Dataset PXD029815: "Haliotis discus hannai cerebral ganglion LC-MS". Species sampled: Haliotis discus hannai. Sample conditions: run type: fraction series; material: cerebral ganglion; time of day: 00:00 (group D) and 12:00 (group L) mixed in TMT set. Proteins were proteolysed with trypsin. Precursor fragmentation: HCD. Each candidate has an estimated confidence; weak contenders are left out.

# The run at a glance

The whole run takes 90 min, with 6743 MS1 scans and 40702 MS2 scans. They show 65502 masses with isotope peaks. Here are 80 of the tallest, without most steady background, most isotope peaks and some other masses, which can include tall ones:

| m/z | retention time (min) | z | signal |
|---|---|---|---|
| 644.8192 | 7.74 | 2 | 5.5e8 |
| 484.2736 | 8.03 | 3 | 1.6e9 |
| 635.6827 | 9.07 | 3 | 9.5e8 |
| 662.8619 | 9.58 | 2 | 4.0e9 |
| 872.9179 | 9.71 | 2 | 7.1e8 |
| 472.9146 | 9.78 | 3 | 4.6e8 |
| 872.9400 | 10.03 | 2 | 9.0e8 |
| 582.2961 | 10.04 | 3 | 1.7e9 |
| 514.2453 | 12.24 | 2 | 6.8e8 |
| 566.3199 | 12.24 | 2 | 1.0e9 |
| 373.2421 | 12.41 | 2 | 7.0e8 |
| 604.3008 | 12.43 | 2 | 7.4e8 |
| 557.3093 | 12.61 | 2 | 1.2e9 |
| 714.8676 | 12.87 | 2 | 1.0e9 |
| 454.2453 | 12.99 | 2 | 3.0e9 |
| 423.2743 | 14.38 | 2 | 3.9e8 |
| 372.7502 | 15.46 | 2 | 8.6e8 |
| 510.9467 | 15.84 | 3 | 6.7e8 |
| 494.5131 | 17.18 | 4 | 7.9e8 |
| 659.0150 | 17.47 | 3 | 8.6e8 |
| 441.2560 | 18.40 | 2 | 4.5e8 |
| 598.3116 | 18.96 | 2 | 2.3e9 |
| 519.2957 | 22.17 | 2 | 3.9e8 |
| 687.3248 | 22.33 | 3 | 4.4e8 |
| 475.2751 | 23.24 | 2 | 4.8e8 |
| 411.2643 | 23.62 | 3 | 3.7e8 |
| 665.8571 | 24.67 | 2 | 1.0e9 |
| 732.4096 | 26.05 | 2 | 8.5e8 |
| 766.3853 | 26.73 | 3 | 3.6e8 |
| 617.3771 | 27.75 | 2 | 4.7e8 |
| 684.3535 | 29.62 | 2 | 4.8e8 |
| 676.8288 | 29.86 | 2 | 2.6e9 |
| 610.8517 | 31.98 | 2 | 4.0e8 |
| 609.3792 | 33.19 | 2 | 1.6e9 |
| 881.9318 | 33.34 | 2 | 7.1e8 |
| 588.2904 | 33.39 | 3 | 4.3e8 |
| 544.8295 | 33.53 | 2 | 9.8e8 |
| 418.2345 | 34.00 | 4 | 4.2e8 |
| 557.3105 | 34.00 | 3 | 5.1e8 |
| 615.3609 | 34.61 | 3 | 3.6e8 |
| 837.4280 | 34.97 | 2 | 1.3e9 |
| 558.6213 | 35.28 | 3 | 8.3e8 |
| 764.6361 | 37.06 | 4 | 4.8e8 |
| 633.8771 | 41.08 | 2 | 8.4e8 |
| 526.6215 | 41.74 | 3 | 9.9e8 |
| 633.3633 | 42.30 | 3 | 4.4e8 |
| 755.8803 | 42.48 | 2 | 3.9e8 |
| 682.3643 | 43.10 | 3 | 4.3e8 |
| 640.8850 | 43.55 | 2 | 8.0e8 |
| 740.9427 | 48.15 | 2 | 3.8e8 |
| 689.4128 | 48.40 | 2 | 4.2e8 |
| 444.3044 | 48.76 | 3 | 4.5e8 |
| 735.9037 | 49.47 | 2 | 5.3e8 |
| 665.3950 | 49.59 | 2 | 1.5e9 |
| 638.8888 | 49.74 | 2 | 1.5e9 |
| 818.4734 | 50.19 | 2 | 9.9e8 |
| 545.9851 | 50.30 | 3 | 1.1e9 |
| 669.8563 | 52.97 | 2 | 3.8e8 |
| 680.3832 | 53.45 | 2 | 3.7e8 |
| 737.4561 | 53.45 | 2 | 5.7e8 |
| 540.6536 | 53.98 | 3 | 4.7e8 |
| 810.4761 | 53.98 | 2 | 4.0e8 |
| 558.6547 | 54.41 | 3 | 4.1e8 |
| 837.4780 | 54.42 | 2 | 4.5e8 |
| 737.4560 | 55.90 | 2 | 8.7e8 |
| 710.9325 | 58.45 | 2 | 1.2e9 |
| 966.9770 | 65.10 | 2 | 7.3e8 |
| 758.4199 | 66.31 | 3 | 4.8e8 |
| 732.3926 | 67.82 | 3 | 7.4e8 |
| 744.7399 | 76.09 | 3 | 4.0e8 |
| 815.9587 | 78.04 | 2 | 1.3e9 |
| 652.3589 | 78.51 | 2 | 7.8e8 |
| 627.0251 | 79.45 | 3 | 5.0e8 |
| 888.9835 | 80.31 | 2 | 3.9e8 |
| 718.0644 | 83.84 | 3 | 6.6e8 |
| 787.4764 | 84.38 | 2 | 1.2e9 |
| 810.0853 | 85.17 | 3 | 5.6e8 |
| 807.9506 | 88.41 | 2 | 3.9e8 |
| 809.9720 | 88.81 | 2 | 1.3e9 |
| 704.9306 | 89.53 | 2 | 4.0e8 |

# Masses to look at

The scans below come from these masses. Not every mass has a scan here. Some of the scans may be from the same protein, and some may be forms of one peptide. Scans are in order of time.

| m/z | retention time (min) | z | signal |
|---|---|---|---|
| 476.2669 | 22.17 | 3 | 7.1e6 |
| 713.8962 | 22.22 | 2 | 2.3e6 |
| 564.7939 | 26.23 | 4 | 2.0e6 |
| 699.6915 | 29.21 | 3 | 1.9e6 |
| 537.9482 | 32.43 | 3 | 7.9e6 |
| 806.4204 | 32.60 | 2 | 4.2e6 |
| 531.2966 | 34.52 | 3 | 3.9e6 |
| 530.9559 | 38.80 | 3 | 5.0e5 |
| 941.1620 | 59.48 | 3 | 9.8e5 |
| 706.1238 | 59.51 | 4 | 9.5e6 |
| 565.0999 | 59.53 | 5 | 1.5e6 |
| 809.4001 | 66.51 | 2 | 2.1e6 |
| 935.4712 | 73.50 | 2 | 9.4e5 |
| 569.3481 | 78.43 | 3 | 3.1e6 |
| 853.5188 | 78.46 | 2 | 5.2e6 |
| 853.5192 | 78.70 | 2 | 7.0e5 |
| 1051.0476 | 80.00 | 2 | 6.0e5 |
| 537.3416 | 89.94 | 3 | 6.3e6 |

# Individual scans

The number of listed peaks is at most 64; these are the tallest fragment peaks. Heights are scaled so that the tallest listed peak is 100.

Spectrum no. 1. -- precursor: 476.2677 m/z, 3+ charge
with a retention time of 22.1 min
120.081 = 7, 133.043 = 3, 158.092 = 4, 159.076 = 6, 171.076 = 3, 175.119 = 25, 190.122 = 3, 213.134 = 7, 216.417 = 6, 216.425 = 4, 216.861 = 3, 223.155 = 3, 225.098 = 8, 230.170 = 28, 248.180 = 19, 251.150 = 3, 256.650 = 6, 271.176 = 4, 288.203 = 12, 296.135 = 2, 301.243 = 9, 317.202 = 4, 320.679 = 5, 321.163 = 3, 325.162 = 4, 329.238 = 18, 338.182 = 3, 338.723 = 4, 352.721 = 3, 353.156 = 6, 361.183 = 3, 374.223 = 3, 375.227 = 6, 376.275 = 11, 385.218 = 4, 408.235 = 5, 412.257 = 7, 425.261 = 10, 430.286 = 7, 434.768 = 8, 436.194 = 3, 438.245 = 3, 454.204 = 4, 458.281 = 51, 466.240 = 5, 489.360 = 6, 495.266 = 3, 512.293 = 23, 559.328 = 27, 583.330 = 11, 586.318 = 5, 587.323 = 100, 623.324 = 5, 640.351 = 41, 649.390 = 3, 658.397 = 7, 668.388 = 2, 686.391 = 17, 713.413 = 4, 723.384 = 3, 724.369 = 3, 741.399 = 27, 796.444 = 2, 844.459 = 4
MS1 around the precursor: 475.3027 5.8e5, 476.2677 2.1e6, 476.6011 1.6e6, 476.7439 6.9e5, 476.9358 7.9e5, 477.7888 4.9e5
Assignments: 587.323 (b3), 458.281 (b2), 640.351 (y6), 230.170 (tag ion), 741.399 (y7), 559.328 (a3), 175.119 (y1), 512.293 (y4), 329.238 (b1), 686.391 (b4), 288.203 (y2), 583.330 (y5), 425.261 (y3), 301.243 (a1), 225.098 (internal-SH), 658.397 (a4), 430.286 (a2), 213.134 (y3 2+), 256.650 (y4 2+), 353.156 (internal-GASH), 159.076 (internal-TG), 320.679 (y6 2+), 408.235 (y3-NH3), 623.324 (y6-NH3), 158.092 (y1-NH3), 271.176 (y2-NH3), 844.459 (b6), 223.155 (internal-HI-CO), 251.150 (internal-HI), 338.182 (internal-SHI), 495.266 (y4-NH3), 724.369 (y7-NH3), 723.384 (y7-H2O), 296.135 (internal-ASH)
Possible identities: {"[TMT6plex]-VEEVTGASHIR": "99%"}
Protein: Hemocyanin type 1 (A0A7R6RYX0, Haliotis discus)

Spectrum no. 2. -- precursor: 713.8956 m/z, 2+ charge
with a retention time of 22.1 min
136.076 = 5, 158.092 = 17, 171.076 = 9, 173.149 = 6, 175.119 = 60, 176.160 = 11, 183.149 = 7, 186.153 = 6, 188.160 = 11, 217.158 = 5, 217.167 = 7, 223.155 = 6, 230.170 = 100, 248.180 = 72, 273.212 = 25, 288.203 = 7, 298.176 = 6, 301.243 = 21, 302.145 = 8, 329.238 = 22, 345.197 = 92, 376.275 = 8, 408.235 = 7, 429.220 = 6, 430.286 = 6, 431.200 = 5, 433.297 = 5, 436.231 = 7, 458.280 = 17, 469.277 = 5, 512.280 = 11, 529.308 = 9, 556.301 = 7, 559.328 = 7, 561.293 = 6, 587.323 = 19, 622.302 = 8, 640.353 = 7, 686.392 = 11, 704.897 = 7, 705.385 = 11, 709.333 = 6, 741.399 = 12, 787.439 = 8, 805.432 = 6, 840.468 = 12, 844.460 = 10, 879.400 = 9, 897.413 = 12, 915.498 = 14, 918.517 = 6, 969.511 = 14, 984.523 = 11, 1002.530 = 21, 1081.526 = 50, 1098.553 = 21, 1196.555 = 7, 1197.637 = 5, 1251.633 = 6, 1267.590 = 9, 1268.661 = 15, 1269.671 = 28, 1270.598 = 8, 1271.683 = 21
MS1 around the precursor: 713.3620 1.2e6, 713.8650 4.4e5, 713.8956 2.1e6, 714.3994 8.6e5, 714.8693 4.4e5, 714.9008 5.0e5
The same neutral mass as scan 1, in a different charge state and at about the same time. The peaks in common include that scan's b2, b3, b4, b6, y1, y2, y6 and y7.
Assignments: 230.170 (tag ion), 175.119 (y1), 1081.526 (y10-NH3), 329.238 (b1), 1098.553 (y10), 301.243 (a1), 1002.530 (b8), 587.323 (b3), 458.280 (b2), 158.092 (y1-NH3), 915.498 (b7), 969.511 (y9), 741.399 (y7), 840.468 (y8), 705.385 (precursor-NH3 2+), 686.392 (b4), 984.523 (b8-H2O), 844.460 (b6), 787.439 (b5), 704.897 (precursor-H2O 2+), 288.203 (y2), 640.353 (y6), 559.328 (a3), 408.235 (y3-NH3), 430.286 (a2), 561.293 (b9-H2O 2+)
Possible identities: {"[TMT6plex]-VEEVTGASHIR": "99%"}
Protein: Hemocyanin type 1 (A0A7R6RYX0, Haliotis discus)

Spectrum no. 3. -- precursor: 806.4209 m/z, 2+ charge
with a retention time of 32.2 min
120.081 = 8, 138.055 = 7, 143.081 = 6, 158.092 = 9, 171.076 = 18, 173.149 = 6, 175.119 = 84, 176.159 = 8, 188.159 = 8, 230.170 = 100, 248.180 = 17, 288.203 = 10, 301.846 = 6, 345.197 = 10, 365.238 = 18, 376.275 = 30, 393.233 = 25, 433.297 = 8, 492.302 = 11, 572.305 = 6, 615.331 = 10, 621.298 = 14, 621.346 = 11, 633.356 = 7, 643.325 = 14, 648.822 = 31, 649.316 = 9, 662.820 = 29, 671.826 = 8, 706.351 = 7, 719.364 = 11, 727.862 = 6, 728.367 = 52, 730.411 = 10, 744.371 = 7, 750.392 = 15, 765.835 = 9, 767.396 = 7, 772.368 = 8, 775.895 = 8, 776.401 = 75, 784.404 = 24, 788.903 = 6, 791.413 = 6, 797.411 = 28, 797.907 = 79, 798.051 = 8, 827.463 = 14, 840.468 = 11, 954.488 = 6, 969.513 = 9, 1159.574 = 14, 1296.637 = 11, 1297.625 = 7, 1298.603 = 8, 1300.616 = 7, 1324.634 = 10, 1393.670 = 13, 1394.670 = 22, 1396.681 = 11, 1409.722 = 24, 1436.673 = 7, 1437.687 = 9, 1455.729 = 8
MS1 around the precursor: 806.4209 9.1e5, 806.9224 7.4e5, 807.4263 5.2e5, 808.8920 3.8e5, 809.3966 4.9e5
Compared with scan 1, this peptide measures about 185.05 Da heavier. Recurring here: that scan's y1 and y2. Shifted by that mass: scan 1's b2 to 643.325 (b3 here), b3 to 772.368 (b4 here).
Assignments: 230.170 (tag ion), 175.119 (y1), 797.907 (precursor-NH3 2+), 662.820 (b10 2+), 797.411 (precursor-H2O 2+), 393.233 (b1), 365.238 (a1), 643.325 (b3), 840.468 (y8), 719.364 (b11 2+), 492.302 (b2), 1296.637 (a10), 1324.634 (b10), 615.331 (a3), 288.203 (y2), 969.513 (y9), 158.092 (y1-NH3), 772.368 (b4), 744.371 (a4)
Possible identities: {"[TMT6plex]-YVEEVTGASHIR and a sodium ion in place of a proton (+21.982 Da), position not fixed by the fragments": "90%"}
Protein: Hemocyanin type 1 (A0A7R6RYX0, Haliotis discus)

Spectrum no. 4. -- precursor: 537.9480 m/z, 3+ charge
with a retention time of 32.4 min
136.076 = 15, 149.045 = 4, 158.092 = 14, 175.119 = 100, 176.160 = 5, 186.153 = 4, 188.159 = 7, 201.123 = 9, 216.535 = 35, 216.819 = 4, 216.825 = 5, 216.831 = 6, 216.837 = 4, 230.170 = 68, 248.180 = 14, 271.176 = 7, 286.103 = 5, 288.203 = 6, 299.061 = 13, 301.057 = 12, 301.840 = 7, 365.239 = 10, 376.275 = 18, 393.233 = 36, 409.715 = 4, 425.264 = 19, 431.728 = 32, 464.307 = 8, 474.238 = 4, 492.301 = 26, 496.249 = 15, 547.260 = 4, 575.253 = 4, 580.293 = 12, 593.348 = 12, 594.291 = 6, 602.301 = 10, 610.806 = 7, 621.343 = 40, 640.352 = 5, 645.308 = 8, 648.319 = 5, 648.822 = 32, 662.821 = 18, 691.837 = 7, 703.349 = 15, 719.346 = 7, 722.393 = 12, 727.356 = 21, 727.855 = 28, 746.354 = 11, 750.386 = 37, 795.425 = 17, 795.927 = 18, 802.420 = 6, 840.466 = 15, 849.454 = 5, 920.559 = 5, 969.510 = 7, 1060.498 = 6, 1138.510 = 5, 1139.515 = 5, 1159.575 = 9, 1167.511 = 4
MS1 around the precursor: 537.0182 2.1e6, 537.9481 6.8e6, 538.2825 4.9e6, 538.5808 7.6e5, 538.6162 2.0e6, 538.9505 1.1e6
Assignments: none
Possible identities: unidentified

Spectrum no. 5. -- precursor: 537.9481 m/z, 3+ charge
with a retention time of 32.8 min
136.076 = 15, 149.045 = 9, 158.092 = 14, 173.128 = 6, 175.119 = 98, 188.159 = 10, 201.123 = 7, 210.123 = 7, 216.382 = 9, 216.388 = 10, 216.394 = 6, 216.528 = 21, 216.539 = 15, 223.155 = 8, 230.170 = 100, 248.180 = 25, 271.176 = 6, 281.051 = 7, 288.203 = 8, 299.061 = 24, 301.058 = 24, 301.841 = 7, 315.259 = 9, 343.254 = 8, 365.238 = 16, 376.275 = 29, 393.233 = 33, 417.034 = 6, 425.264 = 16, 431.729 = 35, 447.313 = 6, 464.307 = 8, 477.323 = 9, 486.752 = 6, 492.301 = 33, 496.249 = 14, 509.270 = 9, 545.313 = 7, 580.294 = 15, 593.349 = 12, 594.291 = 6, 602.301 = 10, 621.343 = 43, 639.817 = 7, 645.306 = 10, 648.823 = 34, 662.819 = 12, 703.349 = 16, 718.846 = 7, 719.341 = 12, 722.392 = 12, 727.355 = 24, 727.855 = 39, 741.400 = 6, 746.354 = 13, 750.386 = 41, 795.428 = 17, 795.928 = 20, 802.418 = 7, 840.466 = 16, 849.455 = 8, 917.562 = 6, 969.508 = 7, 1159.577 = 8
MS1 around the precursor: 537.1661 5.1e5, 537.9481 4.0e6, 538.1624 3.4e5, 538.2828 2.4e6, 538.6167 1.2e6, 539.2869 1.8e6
The same neutral mass as scan 3, in a different charge state. A modification may sit on another residue here, which would move the fragments between the two sites. Recurring here: scan 3's b1, b2, b10 2+, y1, y2 and y8.
Assignments: 230.170 (tag ion), 175.119 (y1), 621.343 (b3), 492.301 (b2), 393.233 (b1), 425.264 (y3), 365.238 (a1), 840.466 (y8), 136.076 (immonium Y), 158.092 (y1-NH3), 496.249 (y9 2+), 662.819 (b10 2+), 593.349 (a3), 464.307 (a2), 288.203 (y2), 741.400 (y7), 271.176 (y2-NH3)
Possible identities: {"[TMT6plex]-YVEEVTGASHIR and a sodium ion in place of a proton (+21.982 Da), position not fixed by the fragments": "90%"}
Protein: Hemocyanin type 1 (A0A7R6RYX0, Haliotis discus)

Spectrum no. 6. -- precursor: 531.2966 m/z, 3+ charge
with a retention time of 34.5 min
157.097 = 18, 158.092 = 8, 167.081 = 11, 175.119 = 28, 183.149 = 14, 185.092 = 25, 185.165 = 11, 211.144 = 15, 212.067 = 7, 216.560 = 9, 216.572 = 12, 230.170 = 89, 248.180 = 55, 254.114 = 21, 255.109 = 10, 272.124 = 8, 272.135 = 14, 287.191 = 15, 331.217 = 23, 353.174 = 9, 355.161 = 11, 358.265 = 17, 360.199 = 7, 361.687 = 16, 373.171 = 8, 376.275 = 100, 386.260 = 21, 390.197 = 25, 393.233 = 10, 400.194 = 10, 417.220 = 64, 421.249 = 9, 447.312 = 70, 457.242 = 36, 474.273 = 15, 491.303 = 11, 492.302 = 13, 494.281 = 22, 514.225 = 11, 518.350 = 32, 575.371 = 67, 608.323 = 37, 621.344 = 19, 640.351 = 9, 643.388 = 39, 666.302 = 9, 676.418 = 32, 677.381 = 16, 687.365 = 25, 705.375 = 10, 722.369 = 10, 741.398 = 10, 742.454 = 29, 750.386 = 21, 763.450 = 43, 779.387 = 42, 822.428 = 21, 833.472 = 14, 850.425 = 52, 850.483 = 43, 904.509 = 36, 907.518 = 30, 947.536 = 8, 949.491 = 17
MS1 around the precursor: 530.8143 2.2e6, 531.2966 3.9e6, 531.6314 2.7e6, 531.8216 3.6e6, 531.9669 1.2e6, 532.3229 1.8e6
Assignments: 230.170 (tag ion), 175.119 (y1), 494.281 (y4-H2O), 750.386 (b4), 621.344 (b3), 492.302 (b2), 741.398 (y7), 393.233 (b1), 640.351 (y6), 158.092 (y1-NH3)
Possible identities: {"[TMT6plex]-YVEEVTGASHIR with an M+2 precursor": "60%", "another sequence or form": "40%"}
Protein: Hemocyanin type 1 (A0A7R6RYX0, Haliotis discus), if the peptide is right

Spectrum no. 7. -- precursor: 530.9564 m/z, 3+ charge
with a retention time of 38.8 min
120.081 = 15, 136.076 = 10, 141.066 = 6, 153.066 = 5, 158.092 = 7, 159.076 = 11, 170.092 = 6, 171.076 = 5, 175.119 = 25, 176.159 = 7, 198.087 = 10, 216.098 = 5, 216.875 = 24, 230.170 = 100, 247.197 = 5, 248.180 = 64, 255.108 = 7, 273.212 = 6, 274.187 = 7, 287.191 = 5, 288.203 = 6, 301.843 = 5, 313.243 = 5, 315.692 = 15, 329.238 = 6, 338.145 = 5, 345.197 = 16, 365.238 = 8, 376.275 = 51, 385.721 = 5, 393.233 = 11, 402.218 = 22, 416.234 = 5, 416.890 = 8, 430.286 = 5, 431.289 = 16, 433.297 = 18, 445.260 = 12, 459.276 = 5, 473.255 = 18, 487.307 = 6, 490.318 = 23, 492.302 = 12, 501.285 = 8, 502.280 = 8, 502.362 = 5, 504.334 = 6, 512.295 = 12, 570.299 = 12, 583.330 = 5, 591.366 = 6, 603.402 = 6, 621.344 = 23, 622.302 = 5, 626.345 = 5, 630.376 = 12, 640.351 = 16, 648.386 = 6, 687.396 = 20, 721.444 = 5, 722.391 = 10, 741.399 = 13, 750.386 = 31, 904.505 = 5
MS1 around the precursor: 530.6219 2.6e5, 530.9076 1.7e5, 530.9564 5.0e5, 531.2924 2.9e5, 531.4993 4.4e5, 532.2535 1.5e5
Assignments: 230.170 (tag ion), 750.386 (b4), 175.119 (y1), 621.344 (b3), 640.351 (y6), 741.399 (y7), 512.295 (y4), 492.302 (b2), 393.233 (b1), 136.076 (immonium Y), 198.087 (internal-GAS-H2O), 722.391 (a4), 365.238 (a1), 158.092 (y1-NH3), 288.203 (y2), 216.098 (internal-GAS), 583.330 (y5)
Possible identities: {"[TMT6plex]-YVEEVTGASHIR with an M+1 precursor": "99%"}
Protein: Hemocyanin type 1 (A0A7R6RYX0, Haliotis discus)

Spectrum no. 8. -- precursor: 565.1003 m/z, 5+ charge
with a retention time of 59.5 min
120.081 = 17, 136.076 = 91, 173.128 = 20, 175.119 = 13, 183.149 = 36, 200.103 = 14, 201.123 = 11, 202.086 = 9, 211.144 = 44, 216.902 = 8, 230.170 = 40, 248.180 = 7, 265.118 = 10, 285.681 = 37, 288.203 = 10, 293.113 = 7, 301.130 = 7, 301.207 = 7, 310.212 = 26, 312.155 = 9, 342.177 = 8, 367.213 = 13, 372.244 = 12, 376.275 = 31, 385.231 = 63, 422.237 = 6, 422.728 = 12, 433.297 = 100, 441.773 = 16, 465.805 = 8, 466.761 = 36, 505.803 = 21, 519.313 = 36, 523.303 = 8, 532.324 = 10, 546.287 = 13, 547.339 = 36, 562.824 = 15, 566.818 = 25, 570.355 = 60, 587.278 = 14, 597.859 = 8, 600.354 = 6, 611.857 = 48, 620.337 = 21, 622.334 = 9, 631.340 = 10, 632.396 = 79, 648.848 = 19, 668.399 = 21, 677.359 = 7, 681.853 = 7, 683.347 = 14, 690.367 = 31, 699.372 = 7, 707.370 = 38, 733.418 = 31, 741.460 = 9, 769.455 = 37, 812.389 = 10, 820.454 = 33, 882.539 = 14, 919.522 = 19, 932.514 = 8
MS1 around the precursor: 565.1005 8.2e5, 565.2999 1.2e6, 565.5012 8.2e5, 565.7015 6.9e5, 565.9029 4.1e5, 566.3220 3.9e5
Assignments: 433.297 (y2), 136.076 (immonium Y), 632.396 (b4), 385.231 (b5 2+), 570.355 (y3), 230.170 (tag ion), 285.681 (y3 2+), 769.455 (b5), 466.761 (y6 2+), 519.313 (b3), 376.275 (y1), 690.367 (b11-H2O 2+), 733.418 (y4), 566.818 (y8 2+), 620.337 (b9 2+), 505.803 (b7 2+), 173.128 (internal-SI-CO), 648.848 (b10 2+), 120.081 (immonium F), 441.773 (b6 2+), 562.824 (b8 2+), 200.103 (internal-AQ), 882.539 (b6), 367.213 (y4 2+), 372.244 (b2), 422.728 (y5-NH3 2+), 201.123 (internal-SI), 631.340 (y9 2+), 265.118 (internal-TY), 741.460 (a5), 622.334 (y9-H2O 2+), 932.514 (y6), 523.303 (y7 2+), 293.113 (internal-YE), 699.372 (b11 2+), 301.207 (b1), 301.130 (internal-YH)
Possible identities: {"[TMT6plex]-AAFLHIQNDGTYESIAQYHGK[TMT6plex]": "99%"}
Protein: Hemocyanin type 1 (A0A7R6RYX0, Haliotis discus)

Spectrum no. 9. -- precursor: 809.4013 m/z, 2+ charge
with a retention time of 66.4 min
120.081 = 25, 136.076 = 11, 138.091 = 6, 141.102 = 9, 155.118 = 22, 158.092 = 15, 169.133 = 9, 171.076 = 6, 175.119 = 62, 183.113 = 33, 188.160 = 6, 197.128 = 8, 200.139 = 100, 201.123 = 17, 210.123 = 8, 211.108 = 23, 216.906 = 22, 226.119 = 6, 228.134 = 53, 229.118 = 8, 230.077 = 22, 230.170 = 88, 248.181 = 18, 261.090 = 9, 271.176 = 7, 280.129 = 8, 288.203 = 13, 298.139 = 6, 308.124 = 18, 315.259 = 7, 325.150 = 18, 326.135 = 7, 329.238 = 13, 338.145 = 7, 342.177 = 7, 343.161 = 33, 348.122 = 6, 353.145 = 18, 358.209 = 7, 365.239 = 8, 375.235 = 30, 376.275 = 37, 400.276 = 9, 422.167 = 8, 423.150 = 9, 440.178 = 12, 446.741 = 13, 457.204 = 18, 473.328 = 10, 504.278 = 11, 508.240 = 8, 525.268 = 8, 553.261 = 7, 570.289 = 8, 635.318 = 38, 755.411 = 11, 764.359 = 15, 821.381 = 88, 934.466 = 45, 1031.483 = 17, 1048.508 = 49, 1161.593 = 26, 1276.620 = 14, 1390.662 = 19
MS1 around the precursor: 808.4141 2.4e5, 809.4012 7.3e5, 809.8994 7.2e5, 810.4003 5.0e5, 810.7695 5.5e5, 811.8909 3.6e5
Assignments: 200.139 (a2), 821.381 (y7), 175.119 (y1), 228.134 (b2), 1048.508 (y9), 934.466 (y8), 635.318 (y5), 343.161 (internal-LND), 183.113 (internal-SL-H2O), 375.235 (y3), 1161.593 (y10), 211.108 (b2-NH3), 230.077 (internal-ND), 1390.662 (y12), 457.204 (b4), 325.150 (b3-NH3), 201.123 (internal-SL), 1031.483 (y9-NH3), 158.092 (y1-NH3), 764.359 (y6), 1276.620 (y11), 288.203 (y2), 440.178 (b4-NH3), 504.278 (y4), 261.090 (internal-EM), 210.123 (b2-H2O), 229.118 (internal-DL), 570.289 (b5), 342.177 (b3), 358.209 (y3-NH3), 271.176 (y2-NH3), 553.261 (b5-NH3), 348.122 (internal-MES)
Possible identities: {"NLNDLNLGEMESLR": "99%"}
Protein: Hemocyanin type 1 (A0A7R6RYX0, Haliotis discus)

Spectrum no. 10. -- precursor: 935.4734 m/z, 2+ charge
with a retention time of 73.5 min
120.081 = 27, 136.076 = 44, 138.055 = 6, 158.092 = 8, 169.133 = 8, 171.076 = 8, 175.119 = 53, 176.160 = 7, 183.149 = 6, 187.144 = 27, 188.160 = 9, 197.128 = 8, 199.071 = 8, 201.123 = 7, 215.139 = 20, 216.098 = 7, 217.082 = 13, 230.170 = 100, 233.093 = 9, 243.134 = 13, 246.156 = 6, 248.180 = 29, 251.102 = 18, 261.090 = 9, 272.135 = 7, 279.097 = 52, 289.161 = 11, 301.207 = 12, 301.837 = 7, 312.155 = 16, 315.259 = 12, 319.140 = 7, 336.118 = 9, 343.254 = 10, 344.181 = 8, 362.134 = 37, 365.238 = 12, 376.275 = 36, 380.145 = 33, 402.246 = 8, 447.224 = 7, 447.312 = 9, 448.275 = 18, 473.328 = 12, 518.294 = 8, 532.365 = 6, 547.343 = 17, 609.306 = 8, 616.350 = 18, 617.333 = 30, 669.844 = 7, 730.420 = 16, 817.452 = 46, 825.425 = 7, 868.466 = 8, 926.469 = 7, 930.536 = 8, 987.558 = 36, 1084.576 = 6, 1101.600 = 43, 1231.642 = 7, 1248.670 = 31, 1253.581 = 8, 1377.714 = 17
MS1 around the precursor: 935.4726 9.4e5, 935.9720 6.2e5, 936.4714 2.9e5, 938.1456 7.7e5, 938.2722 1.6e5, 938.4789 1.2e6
Assignments: 175.119 (y1), 279.097 (b2), 817.452 (y7), 136.076 (immonium Y), 1101.600 (y10), 362.134 (b3-H2O), 987.558 (y9), 380.145 (b3), 1248.670 (y11), 617.333 (y5), 120.081 (immonium F), 187.144 (internal-TL-CO), 215.139 (internal-TL), 251.102 (a2), 1377.714 (y12), 730.420 (y6), 243.134 (internal-LE), 217.082 (internal-DT), 289.161 (y2), 261.090 (b2-H2O), 197.128 (internal-TL-H2O), 402.246 (y3), 199.071 (internal-DT-H2O), 158.092 (y1-NH3), 344.181 (internal-TLE), 930.536 (y8), 926.469 (precursor-H2O 2+), 216.098 (internal-SQ), 1231.642 (y11-NH3), 201.123 (internal-LS), 272.135 (y2-NH3), 319.140 (internal-FNG), 1084.576 (y10-NH3)
Possible identities: {"YDTLEFNGLSISQLNR": "99%"}
Protein: Hemocyanin type 1 (A0A7R6RYX0, Haliotis discus)

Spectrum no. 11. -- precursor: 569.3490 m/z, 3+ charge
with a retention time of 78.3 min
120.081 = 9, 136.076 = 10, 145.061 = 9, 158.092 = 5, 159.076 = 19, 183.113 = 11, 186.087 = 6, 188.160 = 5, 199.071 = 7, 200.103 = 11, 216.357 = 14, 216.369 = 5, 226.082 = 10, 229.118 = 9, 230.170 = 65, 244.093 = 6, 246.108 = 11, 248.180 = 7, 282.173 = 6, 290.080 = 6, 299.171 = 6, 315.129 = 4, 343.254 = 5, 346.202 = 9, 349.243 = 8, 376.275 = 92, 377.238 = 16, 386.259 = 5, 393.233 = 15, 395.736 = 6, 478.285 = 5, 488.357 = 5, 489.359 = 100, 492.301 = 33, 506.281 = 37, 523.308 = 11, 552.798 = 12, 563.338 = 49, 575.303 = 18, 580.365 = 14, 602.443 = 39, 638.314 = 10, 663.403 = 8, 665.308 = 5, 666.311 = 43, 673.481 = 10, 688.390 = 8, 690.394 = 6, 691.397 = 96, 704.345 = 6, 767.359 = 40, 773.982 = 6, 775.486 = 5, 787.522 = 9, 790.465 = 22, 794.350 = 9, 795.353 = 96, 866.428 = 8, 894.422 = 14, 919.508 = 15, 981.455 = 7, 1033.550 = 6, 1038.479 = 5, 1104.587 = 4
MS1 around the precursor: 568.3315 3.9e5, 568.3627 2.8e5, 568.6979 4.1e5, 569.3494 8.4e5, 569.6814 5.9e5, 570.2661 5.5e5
Assignments: 489.359 (y2), 691.397 (b4), 376.275 (y1), 230.170 (tag ion), 563.338 (b3), 602.443 (y3), 492.301 (b2), 790.465 (b5), 393.233 (b1), 919.508 (b6), 200.103 (internal-AQ), 673.481 (y4), 136.076 (immonium Y), 226.082 (internal-EN-H2O), 229.118 (internal-VE), 787.522 (y5), 663.403 (a4), 299.171 (internal-VAQ), 244.093 (internal-EN), 186.087 (internal-NA), 1033.550 (b7), 158.092 (internal-NA-CO), 315.129 (internal-ENA), 1104.587 (b8)
Possible identities: {"[TMT6plex]-YVAQVENALLK[TMT6plex]": "99%"}
Protein: Hemocyanin type 1 (A0A7R6RYX0, Haliotis discus)

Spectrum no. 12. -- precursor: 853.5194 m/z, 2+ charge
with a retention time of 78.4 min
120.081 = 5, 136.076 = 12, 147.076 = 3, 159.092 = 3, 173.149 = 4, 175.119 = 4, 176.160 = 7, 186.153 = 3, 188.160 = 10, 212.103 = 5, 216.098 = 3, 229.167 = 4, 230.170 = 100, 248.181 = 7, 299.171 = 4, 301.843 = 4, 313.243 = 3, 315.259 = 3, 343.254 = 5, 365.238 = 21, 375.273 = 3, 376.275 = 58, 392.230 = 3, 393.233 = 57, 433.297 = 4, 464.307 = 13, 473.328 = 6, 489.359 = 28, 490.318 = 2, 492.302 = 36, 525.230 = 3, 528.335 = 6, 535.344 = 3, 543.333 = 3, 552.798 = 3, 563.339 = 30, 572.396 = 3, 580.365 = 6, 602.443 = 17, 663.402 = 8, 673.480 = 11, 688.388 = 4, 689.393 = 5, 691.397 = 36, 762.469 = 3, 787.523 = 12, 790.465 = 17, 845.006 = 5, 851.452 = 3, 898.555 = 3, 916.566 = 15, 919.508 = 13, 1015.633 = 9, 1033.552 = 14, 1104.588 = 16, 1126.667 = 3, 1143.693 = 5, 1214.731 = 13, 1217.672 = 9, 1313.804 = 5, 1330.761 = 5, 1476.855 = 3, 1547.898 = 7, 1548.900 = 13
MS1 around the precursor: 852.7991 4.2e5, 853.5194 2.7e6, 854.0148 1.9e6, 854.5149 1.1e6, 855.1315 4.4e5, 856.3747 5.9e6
Same neutral mass as scan 11, at another charge and at about the same time. The peaks in common include scan 11's b6, b7, b8, y1, y2, y3, y4 and y5.
Assignments: 230.170 (tag ion), 376.275 (y1), 393.233 (b1), 492.302 (b2), 691.397 (b4), 563.339 (b3), 489.359 (y2), 365.238 (a1), 790.465 (b5), 602.443 (y3), 1104.588 (b8), 916.566 (y6), 1033.552 (b7), 464.307 (a2), 919.508 (b6), 1214.731 (y9), 136.076 (immonium Y), 787.523 (y5), 673.480 (y4), 1015.633 (y7), 1217.672 (b9), 663.402 (a4), 1313.804 (y10), 845.006 (precursor-NH3 2+), 1330.761 (b10), 1143.693 (y8), 299.171 (internal-VAQ), 535.344 (a3), 762.469 (a5), 1126.667 (y8-NH3), 898.555 (y6-H2O)
Possible identities: {"[TMT6plex]-YVAQVENALLK[TMT6plex]": "99%"}
Protein: Hemocyanin type 1 (A0A7R6RYX0, Haliotis discus)

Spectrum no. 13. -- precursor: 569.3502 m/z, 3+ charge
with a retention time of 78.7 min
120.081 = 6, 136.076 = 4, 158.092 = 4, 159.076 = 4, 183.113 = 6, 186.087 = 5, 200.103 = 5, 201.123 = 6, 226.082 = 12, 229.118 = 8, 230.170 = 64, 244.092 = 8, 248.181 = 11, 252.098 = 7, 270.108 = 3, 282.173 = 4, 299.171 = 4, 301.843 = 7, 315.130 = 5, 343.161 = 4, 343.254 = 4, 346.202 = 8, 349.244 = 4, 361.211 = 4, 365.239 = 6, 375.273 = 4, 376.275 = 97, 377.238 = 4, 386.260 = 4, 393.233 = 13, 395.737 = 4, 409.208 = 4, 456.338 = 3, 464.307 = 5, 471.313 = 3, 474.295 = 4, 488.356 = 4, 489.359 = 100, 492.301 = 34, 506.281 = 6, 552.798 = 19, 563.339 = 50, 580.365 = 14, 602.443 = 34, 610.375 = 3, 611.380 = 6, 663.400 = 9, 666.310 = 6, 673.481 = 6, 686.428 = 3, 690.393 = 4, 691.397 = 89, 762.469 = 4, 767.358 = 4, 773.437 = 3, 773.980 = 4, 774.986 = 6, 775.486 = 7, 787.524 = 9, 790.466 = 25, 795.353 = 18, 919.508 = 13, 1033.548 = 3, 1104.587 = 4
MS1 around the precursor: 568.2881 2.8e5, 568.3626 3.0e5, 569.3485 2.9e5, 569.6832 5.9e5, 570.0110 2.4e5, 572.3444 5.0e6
Same precursor as scan 11 and at about the same time. Shared peaks include that scan's b6, b7, b8, y1, y2, y3, y4 and y5.
Assignments: 489.359 (y2), 376.275 (y1), 691.397 (b4), 230.170 (tag ion), 563.339 (b3), 602.443 (y3), 492.301 (b2), 790.466 (b5), 393.233 (b1), 919.508 (b6), 226.082 (internal-EN-H2O), 787.524 (y5), 663.400 (a4), 244.092 (internal-EN), 229.118 (internal-VE), 673.481 (y4), 365.239 (a1), 201.123 (internal-VE-CO), 315.130 (internal-ENA), 464.307 (a2), 186.087 (internal-NA), 200.103 (internal-AQ), 299.171 (internal-VAQ), 343.161 (internal-VEN), 1104.587 (b8), 158.092 (internal-NA-CO), 474.295 (b2-H2O), 762.469 (a5), 136.076 (immonium Y), 1033.548 (b7), 773.437 (b5-NH3)
Possible identities: {"[TMT6plex]-YVAQVENALLK[TMT6plex]": "99%"}
Protein: Hemocyanin type 1 (A0A7R6RYX0, Haliotis discus)

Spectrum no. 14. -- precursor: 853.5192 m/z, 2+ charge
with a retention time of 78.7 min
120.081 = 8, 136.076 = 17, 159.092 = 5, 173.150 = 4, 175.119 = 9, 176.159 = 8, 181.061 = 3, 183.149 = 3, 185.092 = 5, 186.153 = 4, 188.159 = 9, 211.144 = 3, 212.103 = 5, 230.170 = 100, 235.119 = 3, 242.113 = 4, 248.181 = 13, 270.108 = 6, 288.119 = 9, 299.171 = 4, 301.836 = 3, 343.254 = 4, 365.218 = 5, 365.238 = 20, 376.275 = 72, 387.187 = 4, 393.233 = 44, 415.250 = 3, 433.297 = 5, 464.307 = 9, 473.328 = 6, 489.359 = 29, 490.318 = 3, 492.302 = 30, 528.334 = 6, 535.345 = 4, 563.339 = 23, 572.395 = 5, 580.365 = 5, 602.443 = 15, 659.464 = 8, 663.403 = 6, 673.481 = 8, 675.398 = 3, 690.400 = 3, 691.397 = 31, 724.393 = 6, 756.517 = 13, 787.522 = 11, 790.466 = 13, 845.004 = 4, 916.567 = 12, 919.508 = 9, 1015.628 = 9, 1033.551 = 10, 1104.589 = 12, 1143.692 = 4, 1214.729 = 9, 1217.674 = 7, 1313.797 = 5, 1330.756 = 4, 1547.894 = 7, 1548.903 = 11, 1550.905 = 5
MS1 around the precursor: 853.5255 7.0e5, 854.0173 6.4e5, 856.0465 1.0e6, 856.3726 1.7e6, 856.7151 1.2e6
Same precursor as scan 12 and at about the same time. The peaks in common include that scan's y3, y4, y5, y6, y7, y8, y9 and y10.
Assignments: 230.170 (tag ion), 376.275 (y1), 393.233 (b1), 691.397 (b4), 492.302 (b2), 489.359 (y2), 563.339 (b3), 365.238 (a1), 136.076 (immonium Y), 602.443 (y3), 790.466 (b5), 1104.589 (b8), 916.567 (y6), 787.522 (y5), 1033.551 (b7), 464.307 (a2), 919.508 (b6), 1214.729 (y9), 1015.628 (y7), 673.481 (y4), 1217.674 (b9), 663.403 (a4), 1313.797 (y10), 299.171 (internal-VAQ), 1330.756 (b10), 845.004 (precursor-NH3 2+), 1143.692 (y8), 535.345 (a3)
Possible identities: {"[TMT6plex]-YVAQVENALLK[TMT6plex]": "99%"}
Protein: Hemocyanin type 1 (A0A7R6RYX0, Haliotis discus)

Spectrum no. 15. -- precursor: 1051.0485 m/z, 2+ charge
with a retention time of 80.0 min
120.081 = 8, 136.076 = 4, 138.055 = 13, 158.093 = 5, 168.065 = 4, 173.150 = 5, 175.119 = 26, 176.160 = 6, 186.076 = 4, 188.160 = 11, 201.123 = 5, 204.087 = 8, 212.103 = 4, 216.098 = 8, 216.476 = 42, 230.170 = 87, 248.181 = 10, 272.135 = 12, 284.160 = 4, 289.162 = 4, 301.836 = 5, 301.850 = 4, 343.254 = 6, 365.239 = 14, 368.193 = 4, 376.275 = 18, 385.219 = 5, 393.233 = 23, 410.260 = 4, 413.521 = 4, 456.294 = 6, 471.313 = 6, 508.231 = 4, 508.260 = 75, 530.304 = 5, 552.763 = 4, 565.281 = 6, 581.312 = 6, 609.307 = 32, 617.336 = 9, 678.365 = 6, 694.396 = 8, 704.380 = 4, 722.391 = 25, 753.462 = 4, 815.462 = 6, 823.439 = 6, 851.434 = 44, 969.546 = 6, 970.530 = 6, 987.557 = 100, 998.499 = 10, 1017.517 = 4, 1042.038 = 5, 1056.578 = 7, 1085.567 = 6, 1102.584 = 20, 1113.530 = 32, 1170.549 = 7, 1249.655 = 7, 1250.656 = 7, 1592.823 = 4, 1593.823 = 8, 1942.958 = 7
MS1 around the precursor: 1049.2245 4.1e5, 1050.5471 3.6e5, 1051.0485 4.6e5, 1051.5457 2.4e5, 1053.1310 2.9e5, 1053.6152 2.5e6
Assignments: 987.557 (y9), 230.170 (tag ion), 508.260 (b2), 851.434 (b5), 609.307 (b3), 1113.530 (b7), 175.119 (y1), 722.391 (b4), 393.233 (b1), 1102.584 (y10), 365.239 (a1), 272.135 (y2-NH3), 998.499 (b6), 617.336 (y5), 120.081 (immonium F), 216.098 (internal-SQ), 694.396 (a4), 1593.823 (y14 isotope), 1250.656 (y11 isotope), 1249.655 (y11), 1170.549 (b8), 581.312 (a3), 969.546 (y9-H2O), 823.439 (a5), 970.530 (y9-NH3), 1085.567 (y10-NH3), 158.093 (y1-NH3), 385.219 (y3-NH3), 530.304 (y4), 1042.038 (precursor-NH3 2+), 201.123 (internal-LS), 1592.823 (y14), 289.162 (y2), 136.076 (immonium Y), 704.380 (b4-H2O)
Possible identities: {"[TMT6plex]-YDTLEFN[Deamidated]GLSISQLNR with an M+1 precursor": "90%"}
Protein: Hemocyanin type 1 (A0A7R6RYX0, Haliotis discus)

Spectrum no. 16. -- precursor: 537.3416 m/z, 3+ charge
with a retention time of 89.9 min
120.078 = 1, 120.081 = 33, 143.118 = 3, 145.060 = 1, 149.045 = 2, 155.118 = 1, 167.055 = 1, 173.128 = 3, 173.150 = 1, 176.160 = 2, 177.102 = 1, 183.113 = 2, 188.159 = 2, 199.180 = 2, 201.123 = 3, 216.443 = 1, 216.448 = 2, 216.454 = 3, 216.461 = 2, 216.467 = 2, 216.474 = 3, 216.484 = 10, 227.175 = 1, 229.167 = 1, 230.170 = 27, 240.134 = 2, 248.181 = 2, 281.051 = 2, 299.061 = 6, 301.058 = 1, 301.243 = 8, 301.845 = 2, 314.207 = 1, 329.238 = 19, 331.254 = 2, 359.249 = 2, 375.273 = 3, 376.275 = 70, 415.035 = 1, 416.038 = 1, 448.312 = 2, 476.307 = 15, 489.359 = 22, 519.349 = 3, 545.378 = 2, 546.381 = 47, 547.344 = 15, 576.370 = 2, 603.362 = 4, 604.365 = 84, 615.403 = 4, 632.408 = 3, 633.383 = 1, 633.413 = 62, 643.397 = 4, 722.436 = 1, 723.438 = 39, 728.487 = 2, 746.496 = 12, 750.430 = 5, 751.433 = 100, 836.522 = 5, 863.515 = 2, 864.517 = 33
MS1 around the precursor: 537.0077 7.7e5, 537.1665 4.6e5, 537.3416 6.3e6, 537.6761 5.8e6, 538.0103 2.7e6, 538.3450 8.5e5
Assignments: 751.433 (b5), 604.365 (b4), 376.275 (y1), 633.413 (y4), 546.381 (y3), 723.438 (a5), 120.081 (immonium F), 864.517 (b6), 230.170 (tag ion), 489.359 (y2), 329.238 (b1), 547.344 (b3), 476.307 (b2), 746.496 (y5), 301.243 (a1), 836.522 (a6), 615.403 (y4-H2O), 173.128 (internal-LS-CO), 201.123 (internal-LS), 519.349 (a3), 183.113 (internal-LS-H2O), 199.180 (internal-LL-CO), 728.487 (y5-H2O), 448.312 (a2), 576.370 (a4), 359.249 (y1-NH3), 314.207 (internal-LLS), 227.175 (internal-LL), 145.060 (internal-SG)
Possible identities: {"[TMT6plex]-VFAGFLLSGIK[TMT6plex]": "99%"}
Protein: Hemocyanin type 1 (A0A7R6RYX0, Haliotis discus)

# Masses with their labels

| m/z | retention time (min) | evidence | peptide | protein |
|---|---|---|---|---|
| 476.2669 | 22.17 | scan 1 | [TMT6plex]-VEEVTGASHIR | Hemocyanin type 1 (A0A7R6RYX0) |
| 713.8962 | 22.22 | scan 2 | [TMT6plex]-VEEVTGASHIR | Hemocyanin type 1 (A0A7R6RYX0) |
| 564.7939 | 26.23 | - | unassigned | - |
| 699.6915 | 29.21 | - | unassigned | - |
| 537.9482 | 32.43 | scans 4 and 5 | [TMT6plex]-YVEEVTGASHIR + a sodium ion in place of a proton (+21.982 Da) (site open) | Hemocyanin type 1 (A0A7R6RYX0) |
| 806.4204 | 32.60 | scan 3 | [TMT6plex]-YVEEVTGASHIR with a sodium ion in place of a proton (+21.982 Da) (unlocalised) | Hemocyanin type 1 (A0A7R6RYX0) |
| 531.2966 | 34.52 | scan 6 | [TMT6plex]-YVEEVTGASHIR with an M+2 precursor (uncertain) | Hemocyanin type 1 (A0A7R6RYX0), if the peptide is right |
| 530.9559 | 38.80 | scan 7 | [TMT6plex]-YVEEVTGASHIR with an M+1 precursor | Hemocyanin type 1 (A0A7R6RYX0) |
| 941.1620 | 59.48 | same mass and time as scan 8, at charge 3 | [TMT6plex]-AAFLHIQNDGTYESIAQYHGK[TMT6plex] | Hemocyanin type 1 (A0A7R6RYX0) |
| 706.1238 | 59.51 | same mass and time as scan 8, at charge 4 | [TMT6plex]-AAFLHIQNDGTYESIAQYHGK[TMT6plex] | Hemocyanin type 1 (A0A7R6RYX0) |
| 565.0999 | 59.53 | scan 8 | [TMT6plex]-AAFLHIQNDGTYESIAQYHGK[TMT6plex] | Hemocyanin type 1 (A0A7R6RYX0) |
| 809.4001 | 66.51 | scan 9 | NLNDLNLGEMESLR | Hemocyanin type 1 (A0A7R6RYX0) |
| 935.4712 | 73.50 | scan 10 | YDTLEFNGLSISQLNR | Hemocyanin type 1 (A0A7R6RYX0) |
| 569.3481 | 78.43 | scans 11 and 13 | [TMT6plex]-YVAQVENALLK[TMT6plex] | Hemocyanin type 1 (A0A7R6RYX0) |
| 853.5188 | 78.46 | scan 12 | [TMT6plex]-YVAQVENALLK[TMT6plex] | Hemocyanin type 1 (A0A7R6RYX0) |
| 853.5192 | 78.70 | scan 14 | [TMT6plex]-YVAQVENALLK[TMT6plex] | Hemocyanin type 1 (A0A7R6RYX0) |
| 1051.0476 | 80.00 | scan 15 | [TMT6plex]-YDTLEFN[Deamidated]GLSISQLNR with an M+1 precursor | Hemocyanin type 1 (A0A7R6RYX0) |
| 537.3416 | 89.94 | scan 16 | [TMT6plex]-VFAGFLLSGIK[TMT6plex] | Hemocyanin type 1 (A0A7R6RYX0) |

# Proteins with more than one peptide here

- Scans 1, 2, 3, 5, 7, 8, 9, 10, 11, 12, 13, 14, 15 and 16: 7 peptides of Hemocyanin type 1 (A0A7R6RYX0, Haliotis discus). These scans cover residues 1133-1148, 1159-1169, 1265-1276, 1278-1312 and 1340-1350 of its 3420 residues. Scan 6 may belong here too.